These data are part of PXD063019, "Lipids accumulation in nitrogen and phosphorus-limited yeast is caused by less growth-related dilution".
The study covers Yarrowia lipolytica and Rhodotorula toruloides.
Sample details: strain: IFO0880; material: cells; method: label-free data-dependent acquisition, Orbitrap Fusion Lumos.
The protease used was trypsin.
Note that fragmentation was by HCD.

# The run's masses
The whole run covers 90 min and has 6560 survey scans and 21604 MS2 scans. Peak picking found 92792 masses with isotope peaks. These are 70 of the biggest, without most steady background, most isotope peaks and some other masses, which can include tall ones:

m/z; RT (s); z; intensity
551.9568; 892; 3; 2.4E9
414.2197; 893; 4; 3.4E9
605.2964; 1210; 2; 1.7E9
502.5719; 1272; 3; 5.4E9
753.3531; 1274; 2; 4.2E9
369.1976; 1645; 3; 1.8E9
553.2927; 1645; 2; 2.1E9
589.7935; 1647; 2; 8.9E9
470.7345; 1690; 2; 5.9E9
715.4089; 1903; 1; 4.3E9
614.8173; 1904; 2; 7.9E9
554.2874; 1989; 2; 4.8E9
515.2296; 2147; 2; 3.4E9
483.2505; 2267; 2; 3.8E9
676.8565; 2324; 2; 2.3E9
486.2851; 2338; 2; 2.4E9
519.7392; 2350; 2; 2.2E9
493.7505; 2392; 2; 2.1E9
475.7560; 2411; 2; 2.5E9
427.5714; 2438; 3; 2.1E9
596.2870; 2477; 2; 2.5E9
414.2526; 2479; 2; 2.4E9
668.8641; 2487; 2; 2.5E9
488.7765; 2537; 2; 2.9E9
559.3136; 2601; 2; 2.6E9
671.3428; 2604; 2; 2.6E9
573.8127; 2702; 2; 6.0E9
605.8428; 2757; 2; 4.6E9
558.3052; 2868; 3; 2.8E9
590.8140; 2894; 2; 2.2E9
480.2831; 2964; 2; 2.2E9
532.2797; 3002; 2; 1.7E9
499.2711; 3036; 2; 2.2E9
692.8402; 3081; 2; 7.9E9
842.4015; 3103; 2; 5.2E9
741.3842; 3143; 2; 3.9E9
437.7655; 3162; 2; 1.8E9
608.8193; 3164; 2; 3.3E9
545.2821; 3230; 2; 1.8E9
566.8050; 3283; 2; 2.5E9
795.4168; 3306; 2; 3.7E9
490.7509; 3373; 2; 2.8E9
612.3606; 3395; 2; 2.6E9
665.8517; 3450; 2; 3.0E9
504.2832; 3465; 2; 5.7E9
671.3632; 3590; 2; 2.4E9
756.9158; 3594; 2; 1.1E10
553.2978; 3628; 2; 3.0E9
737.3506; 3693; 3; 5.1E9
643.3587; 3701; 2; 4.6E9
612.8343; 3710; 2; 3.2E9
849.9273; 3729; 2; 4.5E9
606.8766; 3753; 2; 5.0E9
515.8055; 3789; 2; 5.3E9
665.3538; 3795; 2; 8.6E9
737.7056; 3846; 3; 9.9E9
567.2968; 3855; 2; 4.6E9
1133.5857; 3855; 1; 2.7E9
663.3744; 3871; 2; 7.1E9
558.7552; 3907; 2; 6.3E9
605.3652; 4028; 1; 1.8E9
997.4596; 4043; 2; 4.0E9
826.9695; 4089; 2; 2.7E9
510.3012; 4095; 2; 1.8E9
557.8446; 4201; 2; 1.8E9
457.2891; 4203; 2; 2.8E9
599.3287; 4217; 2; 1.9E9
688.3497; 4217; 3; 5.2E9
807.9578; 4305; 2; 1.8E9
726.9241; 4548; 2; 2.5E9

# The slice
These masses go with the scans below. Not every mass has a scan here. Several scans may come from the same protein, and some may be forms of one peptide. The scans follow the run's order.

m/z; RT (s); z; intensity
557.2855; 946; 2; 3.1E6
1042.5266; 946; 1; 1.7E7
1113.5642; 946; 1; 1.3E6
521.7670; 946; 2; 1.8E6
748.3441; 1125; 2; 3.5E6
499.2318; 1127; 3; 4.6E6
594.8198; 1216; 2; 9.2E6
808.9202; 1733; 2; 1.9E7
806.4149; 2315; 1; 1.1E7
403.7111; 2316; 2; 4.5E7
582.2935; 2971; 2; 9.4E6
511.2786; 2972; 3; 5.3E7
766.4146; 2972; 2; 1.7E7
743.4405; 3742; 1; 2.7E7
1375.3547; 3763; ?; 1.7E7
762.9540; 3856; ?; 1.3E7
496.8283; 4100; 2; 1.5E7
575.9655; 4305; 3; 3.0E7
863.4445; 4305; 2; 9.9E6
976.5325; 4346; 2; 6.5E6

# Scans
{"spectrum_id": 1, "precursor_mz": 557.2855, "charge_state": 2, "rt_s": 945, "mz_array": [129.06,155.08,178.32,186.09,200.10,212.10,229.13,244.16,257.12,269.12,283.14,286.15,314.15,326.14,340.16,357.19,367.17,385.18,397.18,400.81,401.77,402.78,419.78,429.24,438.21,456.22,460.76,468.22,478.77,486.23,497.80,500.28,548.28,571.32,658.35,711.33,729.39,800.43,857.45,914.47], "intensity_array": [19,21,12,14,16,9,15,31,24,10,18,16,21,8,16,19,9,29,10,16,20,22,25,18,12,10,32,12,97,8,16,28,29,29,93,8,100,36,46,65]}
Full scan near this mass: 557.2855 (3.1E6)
Top hit: AGAGGAASAAGGAPK
Certainty: 99%
Other candidates: nothing close
Protein: BY PROTMAP: gi|647396479|emb|CDR38723.1| RHTO0S03e12574g1_1 [Rhodosporidium toruloides] (FGENESH: predicted gene_17.26, A0A0K3CRI7)
Peaks accounted for: 729.39: y9; 658.35: y8; 914.47: y12; 857.45: y11; 800.43: y10; 244.16: y2; 385.18: b6; 571.32: y7; 548.28: precursor-H2O++; 500.28: y6; 257.12: b4; 314.15: b5; 129.06: b2; 357.19: a6; 429.24: y5; 283.14: int. GGAP; 200.10: b3; 286.15: a5; 229.13: a4; 186.09: int. GAG; 438.21: b7-H2O; 456.22: b7; 367.17: b6-H2O

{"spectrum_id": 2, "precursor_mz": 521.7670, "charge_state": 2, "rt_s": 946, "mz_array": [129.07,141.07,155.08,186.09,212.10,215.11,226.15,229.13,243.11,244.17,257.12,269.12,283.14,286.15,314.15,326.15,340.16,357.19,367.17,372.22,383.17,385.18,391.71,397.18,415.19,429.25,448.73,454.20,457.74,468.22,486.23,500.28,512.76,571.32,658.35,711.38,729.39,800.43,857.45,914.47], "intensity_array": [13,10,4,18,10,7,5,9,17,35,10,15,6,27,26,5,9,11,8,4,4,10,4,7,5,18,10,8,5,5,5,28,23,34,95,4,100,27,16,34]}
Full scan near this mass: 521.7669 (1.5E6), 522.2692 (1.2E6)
Compared with scan 1, the neutral mass is about 71.04 Da lighter. The two peak together, so the shorter may have broken off the longer in the ion source. The peaks in common include scan 1's y5, y6, y7, y8, y9, y10, y11 and y12. Moved by the same mass: that scan's b3 to 129.07 (b2 here), b4 to 186.09 (b3 here), b5 to 243.11 (b4 here), b6 to 314.15 (b5 here), b7 to 385.18 (b6 here).
Top hit: GAGGAASAAGGAPK
Certainty: 99%
Other candidates: nothing close
Protein: BY PROTMAP: gi|647396479|emb|CDR38723.1| RHTO0S03e12574g1_1 [Rhodosporidium toruloides] (FGENESH: predicted gene_17.26, A0A0K3CRI7)
Peaks accounted for: 729.39: y9; 658.35: y8; 244.17: y2; 571.32: y7; 914.47: y12; 500.28: y6; 286.15: a5; 800.43: y10; 314.15: b5; 512.76: precursor-H2O++; 186.09: b3; 429.25: y5; 243.11: b4; 857.45: y11; 129.07: b2; 357.19: a6; 385.18: b6; 448.73: y12-H2O++; 257.12: int. AGGA; 454.20: b7-H2O; 367.17: b6-H2O; 215.11: a4; 283.14: int. GGAP; 457.74: y12++; 226.15: y2-H2O; 711.38: y9-H2O; 372.22: y4; 391.71: y10-H2O++

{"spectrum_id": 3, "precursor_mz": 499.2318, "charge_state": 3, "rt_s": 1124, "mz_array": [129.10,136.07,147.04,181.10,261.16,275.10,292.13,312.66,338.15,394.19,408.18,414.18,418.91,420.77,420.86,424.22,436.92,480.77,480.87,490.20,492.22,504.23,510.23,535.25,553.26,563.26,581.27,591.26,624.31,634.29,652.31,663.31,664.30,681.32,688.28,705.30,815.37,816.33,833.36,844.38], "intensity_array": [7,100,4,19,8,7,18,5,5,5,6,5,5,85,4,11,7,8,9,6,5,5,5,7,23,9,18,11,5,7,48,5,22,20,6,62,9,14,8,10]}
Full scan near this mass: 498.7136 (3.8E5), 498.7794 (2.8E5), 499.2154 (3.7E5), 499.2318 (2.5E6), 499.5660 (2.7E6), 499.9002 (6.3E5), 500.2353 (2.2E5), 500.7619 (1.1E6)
Top hit: AEHATAAYQQ[Deamidated]YNK
Certainty: 98%
Other candidates: nothing close
Protein: BY PROTMAP: gi|647396479|emb|CDR38723.1| RHTO0S03e12574g1_1 [Rhodosporidium toruloides] (FGENESH: predicted gene_17.26, A0A0K3CRI7)
Peaks accounted for: 136.07: immonium Y; 652.31: b7; 553.26: y4; 664.30: y5-NH3; 681.32: y5; 292.13: int. YQ; 581.27: b6; 424.22: y3; 844.38: y6; 563.26: b6-H2O; 815.37: b8; 261.16: y2; 634.29: b7-H2O; 129.10: y1-H2O; 535.25: y9-H2O++; 510.23: b5; 492.22: b5-H2O; 414.18: y6-NH3++; 338.15: b3; 624.31: a7

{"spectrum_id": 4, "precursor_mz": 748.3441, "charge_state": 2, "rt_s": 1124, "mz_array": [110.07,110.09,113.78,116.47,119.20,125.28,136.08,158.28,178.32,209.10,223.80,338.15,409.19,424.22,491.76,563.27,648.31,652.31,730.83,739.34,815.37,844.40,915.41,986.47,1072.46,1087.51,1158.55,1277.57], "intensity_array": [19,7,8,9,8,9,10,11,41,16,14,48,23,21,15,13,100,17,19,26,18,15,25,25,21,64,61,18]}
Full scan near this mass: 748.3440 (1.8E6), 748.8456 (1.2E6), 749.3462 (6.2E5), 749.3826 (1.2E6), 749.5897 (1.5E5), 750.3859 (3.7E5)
The same neutral mass as scan 3, in a different charge state and at about the same time. The peaks in common include scan 3's b3, b7, b8, y3 and y6.
Top hit: AEHATAAYQQ[Deamidated]YNK
Certainty: 65%
Other candidates: AEHATAAYQ[Deamidated]QYNK (30%)
The fragments leave the site open.
Protein: BY PROTMAP: gi|647396479|emb|CDR38723.1| RHTO0S03e12574g1_1 [Rhodosporidium toruloides] (FGENESH: predicted gene_17.26, A0A0K3CRI7)
Peaks accounted for, taking the likeliest candidate: 648.31: y11++; 1087.51: y9; 1158.55: y10; 338.15: b3; 739.34: precursor-H2O++; 986.47: y8; 915.41: y7; 409.19: b4; 1072.46: b10; 424.22: y3; 110.07: immonium H; 815.37: b8; 652.31: b7; 209.10: int. HA; 844.40: y6; 563.27: b6-H2O; 136.08: immonium Y

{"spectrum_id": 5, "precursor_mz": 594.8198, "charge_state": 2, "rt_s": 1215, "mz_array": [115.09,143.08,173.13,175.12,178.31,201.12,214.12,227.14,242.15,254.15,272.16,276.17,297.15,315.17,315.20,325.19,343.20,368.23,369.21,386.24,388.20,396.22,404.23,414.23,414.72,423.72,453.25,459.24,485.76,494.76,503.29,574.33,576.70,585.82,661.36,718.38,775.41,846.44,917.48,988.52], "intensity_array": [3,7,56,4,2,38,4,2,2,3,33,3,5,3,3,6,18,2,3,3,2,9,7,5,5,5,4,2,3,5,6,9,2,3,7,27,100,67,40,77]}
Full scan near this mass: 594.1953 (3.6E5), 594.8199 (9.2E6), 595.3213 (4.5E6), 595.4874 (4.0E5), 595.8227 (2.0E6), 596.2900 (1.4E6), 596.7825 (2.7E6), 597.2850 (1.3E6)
Top hit: TVAAAGGSAVQTR
Certainty: 99%
Other candidates: nothing close
Protein: BY PROTMAP: gi|647396479|emb|CDR38723.1| RHTO0S03e12574g1_1 [Rhodosporidium toruloides] (FGENESH: predicted gene_17.26, A0A0K3CRI7)
Peaks accounted for: 775.41: y8; 988.52: y11; 846.44: y9; 173.13: a2; 917.48: y10; 201.12: b2; 272.16: b3; 718.38: y7; 343.20: b4; 396.22: b5-H2O; 574.33: y5; 661.36: y6; 404.23: y3; 143.08: int. AA; 503.29: y4; 325.19: b4-H2O; 494.76: y11++; 423.72: y9++; 414.23: b5; 414.72: y9-H2O++; 175.12: y1; 453.25: b6-H2O; 214.12: int. AAA; 115.09: int. AA-CO; 386.24: a5; 315.20: a4; 485.76: y11-H2O++; 254.15: b3-H2O; 585.82: precursor-H2O++; 276.17: y2; 315.17: int. GSAV; 459.24: y10++; 242.15: int. VAA; 388.20: y8++

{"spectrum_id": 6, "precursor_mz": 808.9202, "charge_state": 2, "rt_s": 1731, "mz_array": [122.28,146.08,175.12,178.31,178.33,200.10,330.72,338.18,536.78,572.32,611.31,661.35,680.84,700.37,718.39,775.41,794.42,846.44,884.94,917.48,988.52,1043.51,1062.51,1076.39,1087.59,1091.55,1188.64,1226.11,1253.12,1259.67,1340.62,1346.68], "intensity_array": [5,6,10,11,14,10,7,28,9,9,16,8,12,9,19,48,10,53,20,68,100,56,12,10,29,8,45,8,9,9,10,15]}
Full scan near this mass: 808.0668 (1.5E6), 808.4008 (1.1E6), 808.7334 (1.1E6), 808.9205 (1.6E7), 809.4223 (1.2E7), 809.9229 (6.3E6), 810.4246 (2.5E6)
Relative to scan 5, the neutral mass is about 428.20 Da heavier. The peaks in common include scan 5's y1, y7, y8, y9, y10 and y11. Moved by the same mass: scan 5's b3 to 700.37 (b8 here).
Top hit: AAQSATVAAAGGSAVQTR
Certainty: 99%
Other candidates: nothing close
Protein: BY PROTMAP: gi|647396479|emb|CDR38723.1| RHTO0S03e12574g1_1 [Rhodosporidium toruloides] (FGENESH: predicted gene_17.26, A0A0K3CRI7)
Peaks accounted for: 988.52: y11; 917.48: y10; 1043.51: b13; 846.44: y9; 775.41: y8; 1188.64: y13; 1087.59: y12; 718.39: y7; 611.31: b7-H2O; 200.10: int. AQ; 175.12: y1; 700.37: b8; 1259.67: y14

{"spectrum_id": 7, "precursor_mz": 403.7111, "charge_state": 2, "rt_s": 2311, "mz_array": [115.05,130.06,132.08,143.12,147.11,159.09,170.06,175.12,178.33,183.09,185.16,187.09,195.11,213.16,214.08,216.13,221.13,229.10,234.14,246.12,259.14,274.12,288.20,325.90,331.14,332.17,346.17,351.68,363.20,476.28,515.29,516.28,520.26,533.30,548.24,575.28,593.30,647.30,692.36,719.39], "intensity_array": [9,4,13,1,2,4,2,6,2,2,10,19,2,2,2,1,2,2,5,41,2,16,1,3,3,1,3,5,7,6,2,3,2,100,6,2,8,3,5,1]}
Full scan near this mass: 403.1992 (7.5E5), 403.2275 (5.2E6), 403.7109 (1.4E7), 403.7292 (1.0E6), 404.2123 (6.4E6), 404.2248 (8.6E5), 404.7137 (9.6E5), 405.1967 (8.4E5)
Top hit: SWGLSTR
Certainty: 99%
Other candidates: nothing close
Protein: proline--tRNA ligase (RHTO0S_13e01662g, A0A061BIG2)
Peaks accounted for: 533.30: y5; 246.12: a2; 274.12: b2; 363.20: y3; 476.28: y4; 175.12: y1; 351.68: y6-NH3++; 159.09: immonium W; 346.17: y3-NH3; 331.14: b3; 516.28: y5-NH3; 515.29: y5-H2O; 259.14: y2-NH3; 719.39: y6

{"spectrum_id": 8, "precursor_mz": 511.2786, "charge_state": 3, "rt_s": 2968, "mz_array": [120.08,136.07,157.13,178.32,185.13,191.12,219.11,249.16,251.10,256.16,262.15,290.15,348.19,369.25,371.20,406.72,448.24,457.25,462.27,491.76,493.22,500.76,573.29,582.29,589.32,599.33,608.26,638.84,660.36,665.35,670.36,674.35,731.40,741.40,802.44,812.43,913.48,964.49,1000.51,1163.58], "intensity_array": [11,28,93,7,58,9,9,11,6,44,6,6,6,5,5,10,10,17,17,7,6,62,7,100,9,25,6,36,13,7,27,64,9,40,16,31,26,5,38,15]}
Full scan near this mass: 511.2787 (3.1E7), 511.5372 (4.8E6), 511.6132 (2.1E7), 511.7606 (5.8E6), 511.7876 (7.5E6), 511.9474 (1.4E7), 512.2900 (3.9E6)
Top hit: ALALYSTAAAHSLSR
Certainty: 99%
Other candidates: nothing close
Protein: Phosphoribosylaminoimidazole-succinocarboxamide synthase (FGENESH: predicted gene_1.763, A0A0K3C8G2)
Peaks accounted for: 582.29: y11++; 157.13: a2; 674.35: y13++; 500.76: y10++; 185.13: b2; 256.16: b3; 741.40: y7; 1000.51: y10; 638.84: y12++; 812.43: y8; 136.07: immonium Y; 670.36: y6; 913.48: y9; 599.33: y5; 457.25: y9++; 462.27: y4; 1163.58: y11; 406.72: y8++; 448.24: y9-H2O++; 491.76: y10-H2O++; 573.29: y11-H2O++; 665.35: y13-H2O++; 251.10: int. YS; 348.19: int. ALY; 262.15: y2; 371.20: y7++; 369.25: b4

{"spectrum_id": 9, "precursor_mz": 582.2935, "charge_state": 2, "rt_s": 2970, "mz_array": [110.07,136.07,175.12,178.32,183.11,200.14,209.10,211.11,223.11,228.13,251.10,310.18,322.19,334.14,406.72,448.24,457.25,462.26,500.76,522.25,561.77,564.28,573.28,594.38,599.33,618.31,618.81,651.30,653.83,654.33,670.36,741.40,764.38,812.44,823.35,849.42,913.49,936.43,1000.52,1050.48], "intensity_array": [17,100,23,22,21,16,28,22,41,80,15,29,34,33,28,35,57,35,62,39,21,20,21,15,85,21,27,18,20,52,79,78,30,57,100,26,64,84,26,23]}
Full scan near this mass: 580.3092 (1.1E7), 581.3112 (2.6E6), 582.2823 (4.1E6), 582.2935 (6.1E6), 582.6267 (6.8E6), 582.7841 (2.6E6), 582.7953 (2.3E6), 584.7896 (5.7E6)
Against scan 8, the neutral mass is about 368.24 Da lighter. The two peak together, so the shorter may have broken off the longer in the ion source. Recurring here: scan 8's y6, y7, y8, y8++, y9, y9++, y10 and y10++.
Top hit: YSTAAAHSLSR
Certainty: 99%
Other candidates: nothing close
Protein: Phosphoribosylaminoimidazole-succinocarboxamide synthase (FGENESH: predicted gene_1.763, A0A0K3C8G2)
Peaks accounted for: 136.07: immonium Y; 599.33: y5; 670.36: y6; 741.40: y7; 913.49: y9; 500.76: y10++; 457.25: y9++; 812.44: y8; 223.11: a2; 448.24: y9-H2O++; 462.26: y4; 334.14: b3-H2O; 209.10: int. AH; 406.72: y8++; 1000.52: y10; 175.12: y1; 573.28: precursor-H2O++; 110.07: immonium H; 251.10: b2

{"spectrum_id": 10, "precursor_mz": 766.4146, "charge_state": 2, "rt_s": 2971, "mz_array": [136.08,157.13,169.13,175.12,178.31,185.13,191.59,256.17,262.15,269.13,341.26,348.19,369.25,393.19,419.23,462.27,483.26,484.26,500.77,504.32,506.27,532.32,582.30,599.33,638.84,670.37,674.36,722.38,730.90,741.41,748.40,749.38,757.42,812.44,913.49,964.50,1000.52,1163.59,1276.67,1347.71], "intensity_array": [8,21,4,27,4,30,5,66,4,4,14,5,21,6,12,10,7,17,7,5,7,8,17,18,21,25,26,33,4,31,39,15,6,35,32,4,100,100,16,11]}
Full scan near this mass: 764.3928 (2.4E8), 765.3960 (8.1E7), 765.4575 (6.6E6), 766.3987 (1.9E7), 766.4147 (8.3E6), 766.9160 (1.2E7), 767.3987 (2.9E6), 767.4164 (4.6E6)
The same neutral mass as scan 8, at another charge and at about the same time. Shared peaks include scan 8's y8, y9, y10, y10++, y11, y11++, y12++ and y13++.
Top hit: ALALYSTAAAHSLSR
Certainty: 99%
Other candidates: nothing close
Protein: Phosphoribosylaminoimidazole-succinocarboxamide synthase (FGENESH: predicted gene_1.763, A0A0K3C8G2)
Peaks accounted for: 1000.52: y10; 1163.59: y11; 256.17: b3; 812.44: y8; 722.38: y14-NH3++; 913.49: y9; 741.41: y7; 185.13: b2; 175.12: y1; 674.36: y13++; 670.37: y6; 638.84: y12++; 157.13: a2; 369.25: b4; 599.33: y5; 582.30: y11++; 1276.67: y12; 341.26: a4; 1347.71: y13; 462.27: y4; 532.32: b5; 136.08: immonium Y; 500.77: y10++; 757.42: precursor-H2O++; 348.19: int. ALY; 504.32: a5; 262.15: y2; 730.90: y14++

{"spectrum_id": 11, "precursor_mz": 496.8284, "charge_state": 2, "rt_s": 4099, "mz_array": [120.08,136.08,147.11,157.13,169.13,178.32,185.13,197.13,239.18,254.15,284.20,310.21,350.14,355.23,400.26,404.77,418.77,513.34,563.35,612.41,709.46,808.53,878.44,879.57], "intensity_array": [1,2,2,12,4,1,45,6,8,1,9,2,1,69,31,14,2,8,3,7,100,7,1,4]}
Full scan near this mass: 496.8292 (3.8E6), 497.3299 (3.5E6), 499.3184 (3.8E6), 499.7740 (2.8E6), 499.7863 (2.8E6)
Top hit: LAVPVIPGVK
Certainty: 99%
Other candidates: nothing close
Protein: proline--tRNA ligase (RHTO0S_13e01662g, A0A061BIG2)
Peaks accounted for: 709.46: y7; 355.23: y7++; 185.13: b2; 400.26: y4; 404.77: y8++; 157.13: a2; 284.20: b3; 513.34: y5; 808.53: y8; 612.41: y6; 197.13: int. VP; 169.13: int. VP-CO; 879.57: y9; 563.35: int. PVIPGV; 310.21: int. PVI; 147.11: y1; 254.15: int. PGV

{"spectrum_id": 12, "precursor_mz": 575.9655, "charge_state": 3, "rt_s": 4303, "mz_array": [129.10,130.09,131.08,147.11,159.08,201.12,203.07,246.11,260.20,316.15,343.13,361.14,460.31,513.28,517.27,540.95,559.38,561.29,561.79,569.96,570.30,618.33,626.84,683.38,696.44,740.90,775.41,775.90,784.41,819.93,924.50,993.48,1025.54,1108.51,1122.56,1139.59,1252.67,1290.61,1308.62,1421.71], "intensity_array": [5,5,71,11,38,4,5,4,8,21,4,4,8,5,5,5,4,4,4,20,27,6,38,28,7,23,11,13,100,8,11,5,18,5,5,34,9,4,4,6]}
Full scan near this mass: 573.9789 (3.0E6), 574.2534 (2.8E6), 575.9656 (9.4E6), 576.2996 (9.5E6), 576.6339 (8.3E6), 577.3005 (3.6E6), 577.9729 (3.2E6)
Top hit: SASDLLNTC[Nethylmaleimide]HVSIIK
Certainty: 99%
Other candidates: nothing close
Protein: Thiamine biosynthetic bifunctional enzyme Thi4 (AAT19DRAFT_16213, A0A2T0A648)
Peaks accounted for: 784.41: y13++; 131.08: a2; 159.08: b2; 626.84: y10++; 1139.59: y9; 683.38: y11++; 570.30: y9++; 740.90: y12++; 316.15: int. SDL; 569.96: precursor-H2O+++; 1025.54: y8; 775.90: y13-NH3++; 924.50: y7; 775.41: y13-H2O++; 147.11: y1; 1252.67: y10; 460.31: y4; 260.20: y2; 819.93: y14++; 696.44: y6; 618.33: y10-NH3++; 203.07: int. SD; 513.28: y8++; 130.09: y1-NH3; 129.10: y1-H2O; 1122.56: y9-NH3; 246.11: b3; 561.79: y9-NH3++; 201.12: int. SI; 561.29: y9-H2O++; 343.13: b4-H2O; 361.14: b4; 559.38: y5

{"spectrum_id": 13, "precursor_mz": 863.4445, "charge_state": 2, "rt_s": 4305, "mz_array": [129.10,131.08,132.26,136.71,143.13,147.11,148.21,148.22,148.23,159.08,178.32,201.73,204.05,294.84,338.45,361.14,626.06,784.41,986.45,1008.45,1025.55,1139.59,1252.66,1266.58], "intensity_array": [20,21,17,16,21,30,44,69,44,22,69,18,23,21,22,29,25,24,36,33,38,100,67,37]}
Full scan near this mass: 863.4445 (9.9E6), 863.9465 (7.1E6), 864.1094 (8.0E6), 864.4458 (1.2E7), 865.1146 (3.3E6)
Same neutral mass as scan 12, at another charge and at about the same time. The peaks in common include that scan's b2, b4, y1, y8, y9, y10 and y13++.
Top hit: SASDLLNTC[Nethylmaleimide]HVSIIK
Certainty: 99%
Other candidates: nothing close
Protein: Thiamine biosynthetic bifunctional enzyme Thi4 (AAT19DRAFT_16213, A0A2T0A648)
Peaks accounted for: 1139.59: y9; 1252.66: y10; 1025.55: y8; 1266.58: b11; 147.11: y1; 361.14: b4; 784.41: y13++; 159.08: b2; 131.08: a2; 129.10: y1-H2O

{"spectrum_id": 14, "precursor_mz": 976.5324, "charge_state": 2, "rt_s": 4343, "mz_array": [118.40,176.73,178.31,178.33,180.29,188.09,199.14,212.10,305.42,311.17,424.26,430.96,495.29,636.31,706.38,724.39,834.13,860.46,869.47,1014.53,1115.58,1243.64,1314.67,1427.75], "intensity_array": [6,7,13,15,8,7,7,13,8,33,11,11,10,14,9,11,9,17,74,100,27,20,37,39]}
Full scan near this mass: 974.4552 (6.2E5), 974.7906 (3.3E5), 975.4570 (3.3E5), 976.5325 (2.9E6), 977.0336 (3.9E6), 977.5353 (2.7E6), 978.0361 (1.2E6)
Top hit: TIPNVLAQTPAPLPSGGYR
Certainty: 90%
Other candidates: nothing close
Protein: Thiamine biosynthetic bifunctional enzyme Thi4 (AAT19DRAFT_16213, A0A2T0A648)
Peaks accounted for: 1014.53: y10; 869.47: y17++; 1427.75: y14; 1314.67: y13; 311.17: int. PNV; 1115.58: y11; 1243.64: y12; 860.46: y17-H2O++; 636.31: y6; 212.10: int. PN; 495.29: int. PNVLA

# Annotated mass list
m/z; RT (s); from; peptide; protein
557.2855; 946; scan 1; AGAGGAASAAGGAPK; BY PROTMAP: gi|647396479|emb|CDR38723.1| RHTO0S03e12574g1_1 [Rhodosporidium toruloides] (A0A0K3CRI7)
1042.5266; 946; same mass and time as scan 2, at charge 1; GAGGAASAAGGAPK; BY PROTMAP: gi|647396479|emb|CDR38723.1| RHTO0S03e12574g1_1 [Rhodosporidium toruloides] (A0A0K3CRI7)
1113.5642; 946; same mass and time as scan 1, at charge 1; AGAGGAASAAGGAPK; BY PROTMAP: gi|647396479|emb|CDR38723.1| RHTO0S03e12574g1_1 [Rhodosporidium toruloides] (A0A0K3CRI7)
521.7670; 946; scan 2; GAGGAASAAGGAPK; BY PROTMAP: gi|647396479|emb|CDR38723.1| RHTO0S03e12574g1_1 [Rhodosporidium toruloides] (A0A0K3CRI7)
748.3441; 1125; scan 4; AEHATAAYQQ[Deamidated]YNK (site uncertain); BY PROTMAP: gi|647396479|emb|CDR38723.1| RHTO0S03e12574g1_1 [Rhodosporidium toruloides] (A0A0K3CRI7)
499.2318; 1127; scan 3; AEHATAAYQQ[Deamidated]YNK; BY PROTMAP: gi|647396479|emb|CDR38723.1| RHTO0S03e12574g1_1 [Rhodosporidium toruloides] (A0A0K3CRI7)
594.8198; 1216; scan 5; TVAAAGGSAVQTR; BY PROTMAP: gi|647396479|emb|CDR38723.1| RHTO0S03e12574g1_1 [Rhodosporidium toruloides] (A0A0K3CRI7)
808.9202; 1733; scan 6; AAQSATVAAAGGSAVQTR; BY PROTMAP: gi|647396479|emb|CDR38723.1| RHTO0S03e12574g1_1 [Rhodosporidium toruloides] (A0A0K3CRI7)
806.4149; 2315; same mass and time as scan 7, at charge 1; SWGLSTR; proline--tRNA ligase (A0A061BIG2)
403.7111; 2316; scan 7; SWGLSTR; proline--tRNA ligase (A0A061BIG2)
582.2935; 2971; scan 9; YSTAAAHSLSR; Phosphoribosylaminoimidazole-succinocarboxamide synthase (A0A0K3C8G2)
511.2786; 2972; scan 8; ALALYSTAAAHSLSR; Phosphoribosylaminoimidazole-succinocarboxamide synthase (A0A0K3C8G2)
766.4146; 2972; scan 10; ALALYSTAAAHSLSR; Phosphoribosylaminoimidazole-succinocarboxamide synthase (A0A0K3C8G2)
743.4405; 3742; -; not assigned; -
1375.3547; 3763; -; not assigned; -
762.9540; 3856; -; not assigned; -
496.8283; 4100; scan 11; LAVPVIPGVK; proline--tRNA ligase (A0A061BIG2)
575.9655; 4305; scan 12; SASDLLNTC[Nethylmaleimide]HVSIIK; Thiamine biosynthetic bifunctional enzyme Thi4 (A0A2T0A648)
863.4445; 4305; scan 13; SASDLLNTC[Nethylmaleimide]HVSIIK; Thiamine biosynthetic bifunctional enzyme Thi4 (A0A2T0A648)
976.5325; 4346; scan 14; TIPNVLAQTPAPLPSGGYR; Thiamine biosynthetic bifunctional enzyme Thi4 (A0A2T0A648)

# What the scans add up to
- Scans 1, 2, 3, 4, 5 and 6: 5 peptides of BY PROTMAP: gi|647396479|emb|CDR38723.1| RHTO0S03e12574g1_1 [Rhodosporidium toruloides] (FGENESH: predicted gene_17.26, A0A0K3CRI7). These scans cover residues 31-45, 112-124 and 167-184 of its 240 residues.
- Scans 7 and 11: 2 peptides of proline--tRNA ligase (RHTO0S_13e01662g, A0A061BIG2). These scans cover residues 395-404 and 467-473 of its 711 residues.
- Scans 8, 9 and 10: 2 peptides of Phosphoribosylaminoimidazole-succinocarboxamide synthase (FGENESH: predicted gene_1.763, A0A0K3C8G2). These scans cover residues 196-210 of its 320 residues.
- Scans 12, 13 and 14: 2 peptides of Thiamine biosynthetic bifunctional enzyme Thi4 (AAT19DRAFT_16213, A0A2T0A648). These scans cover residues 211-229 and 385-399 of its 550 residues.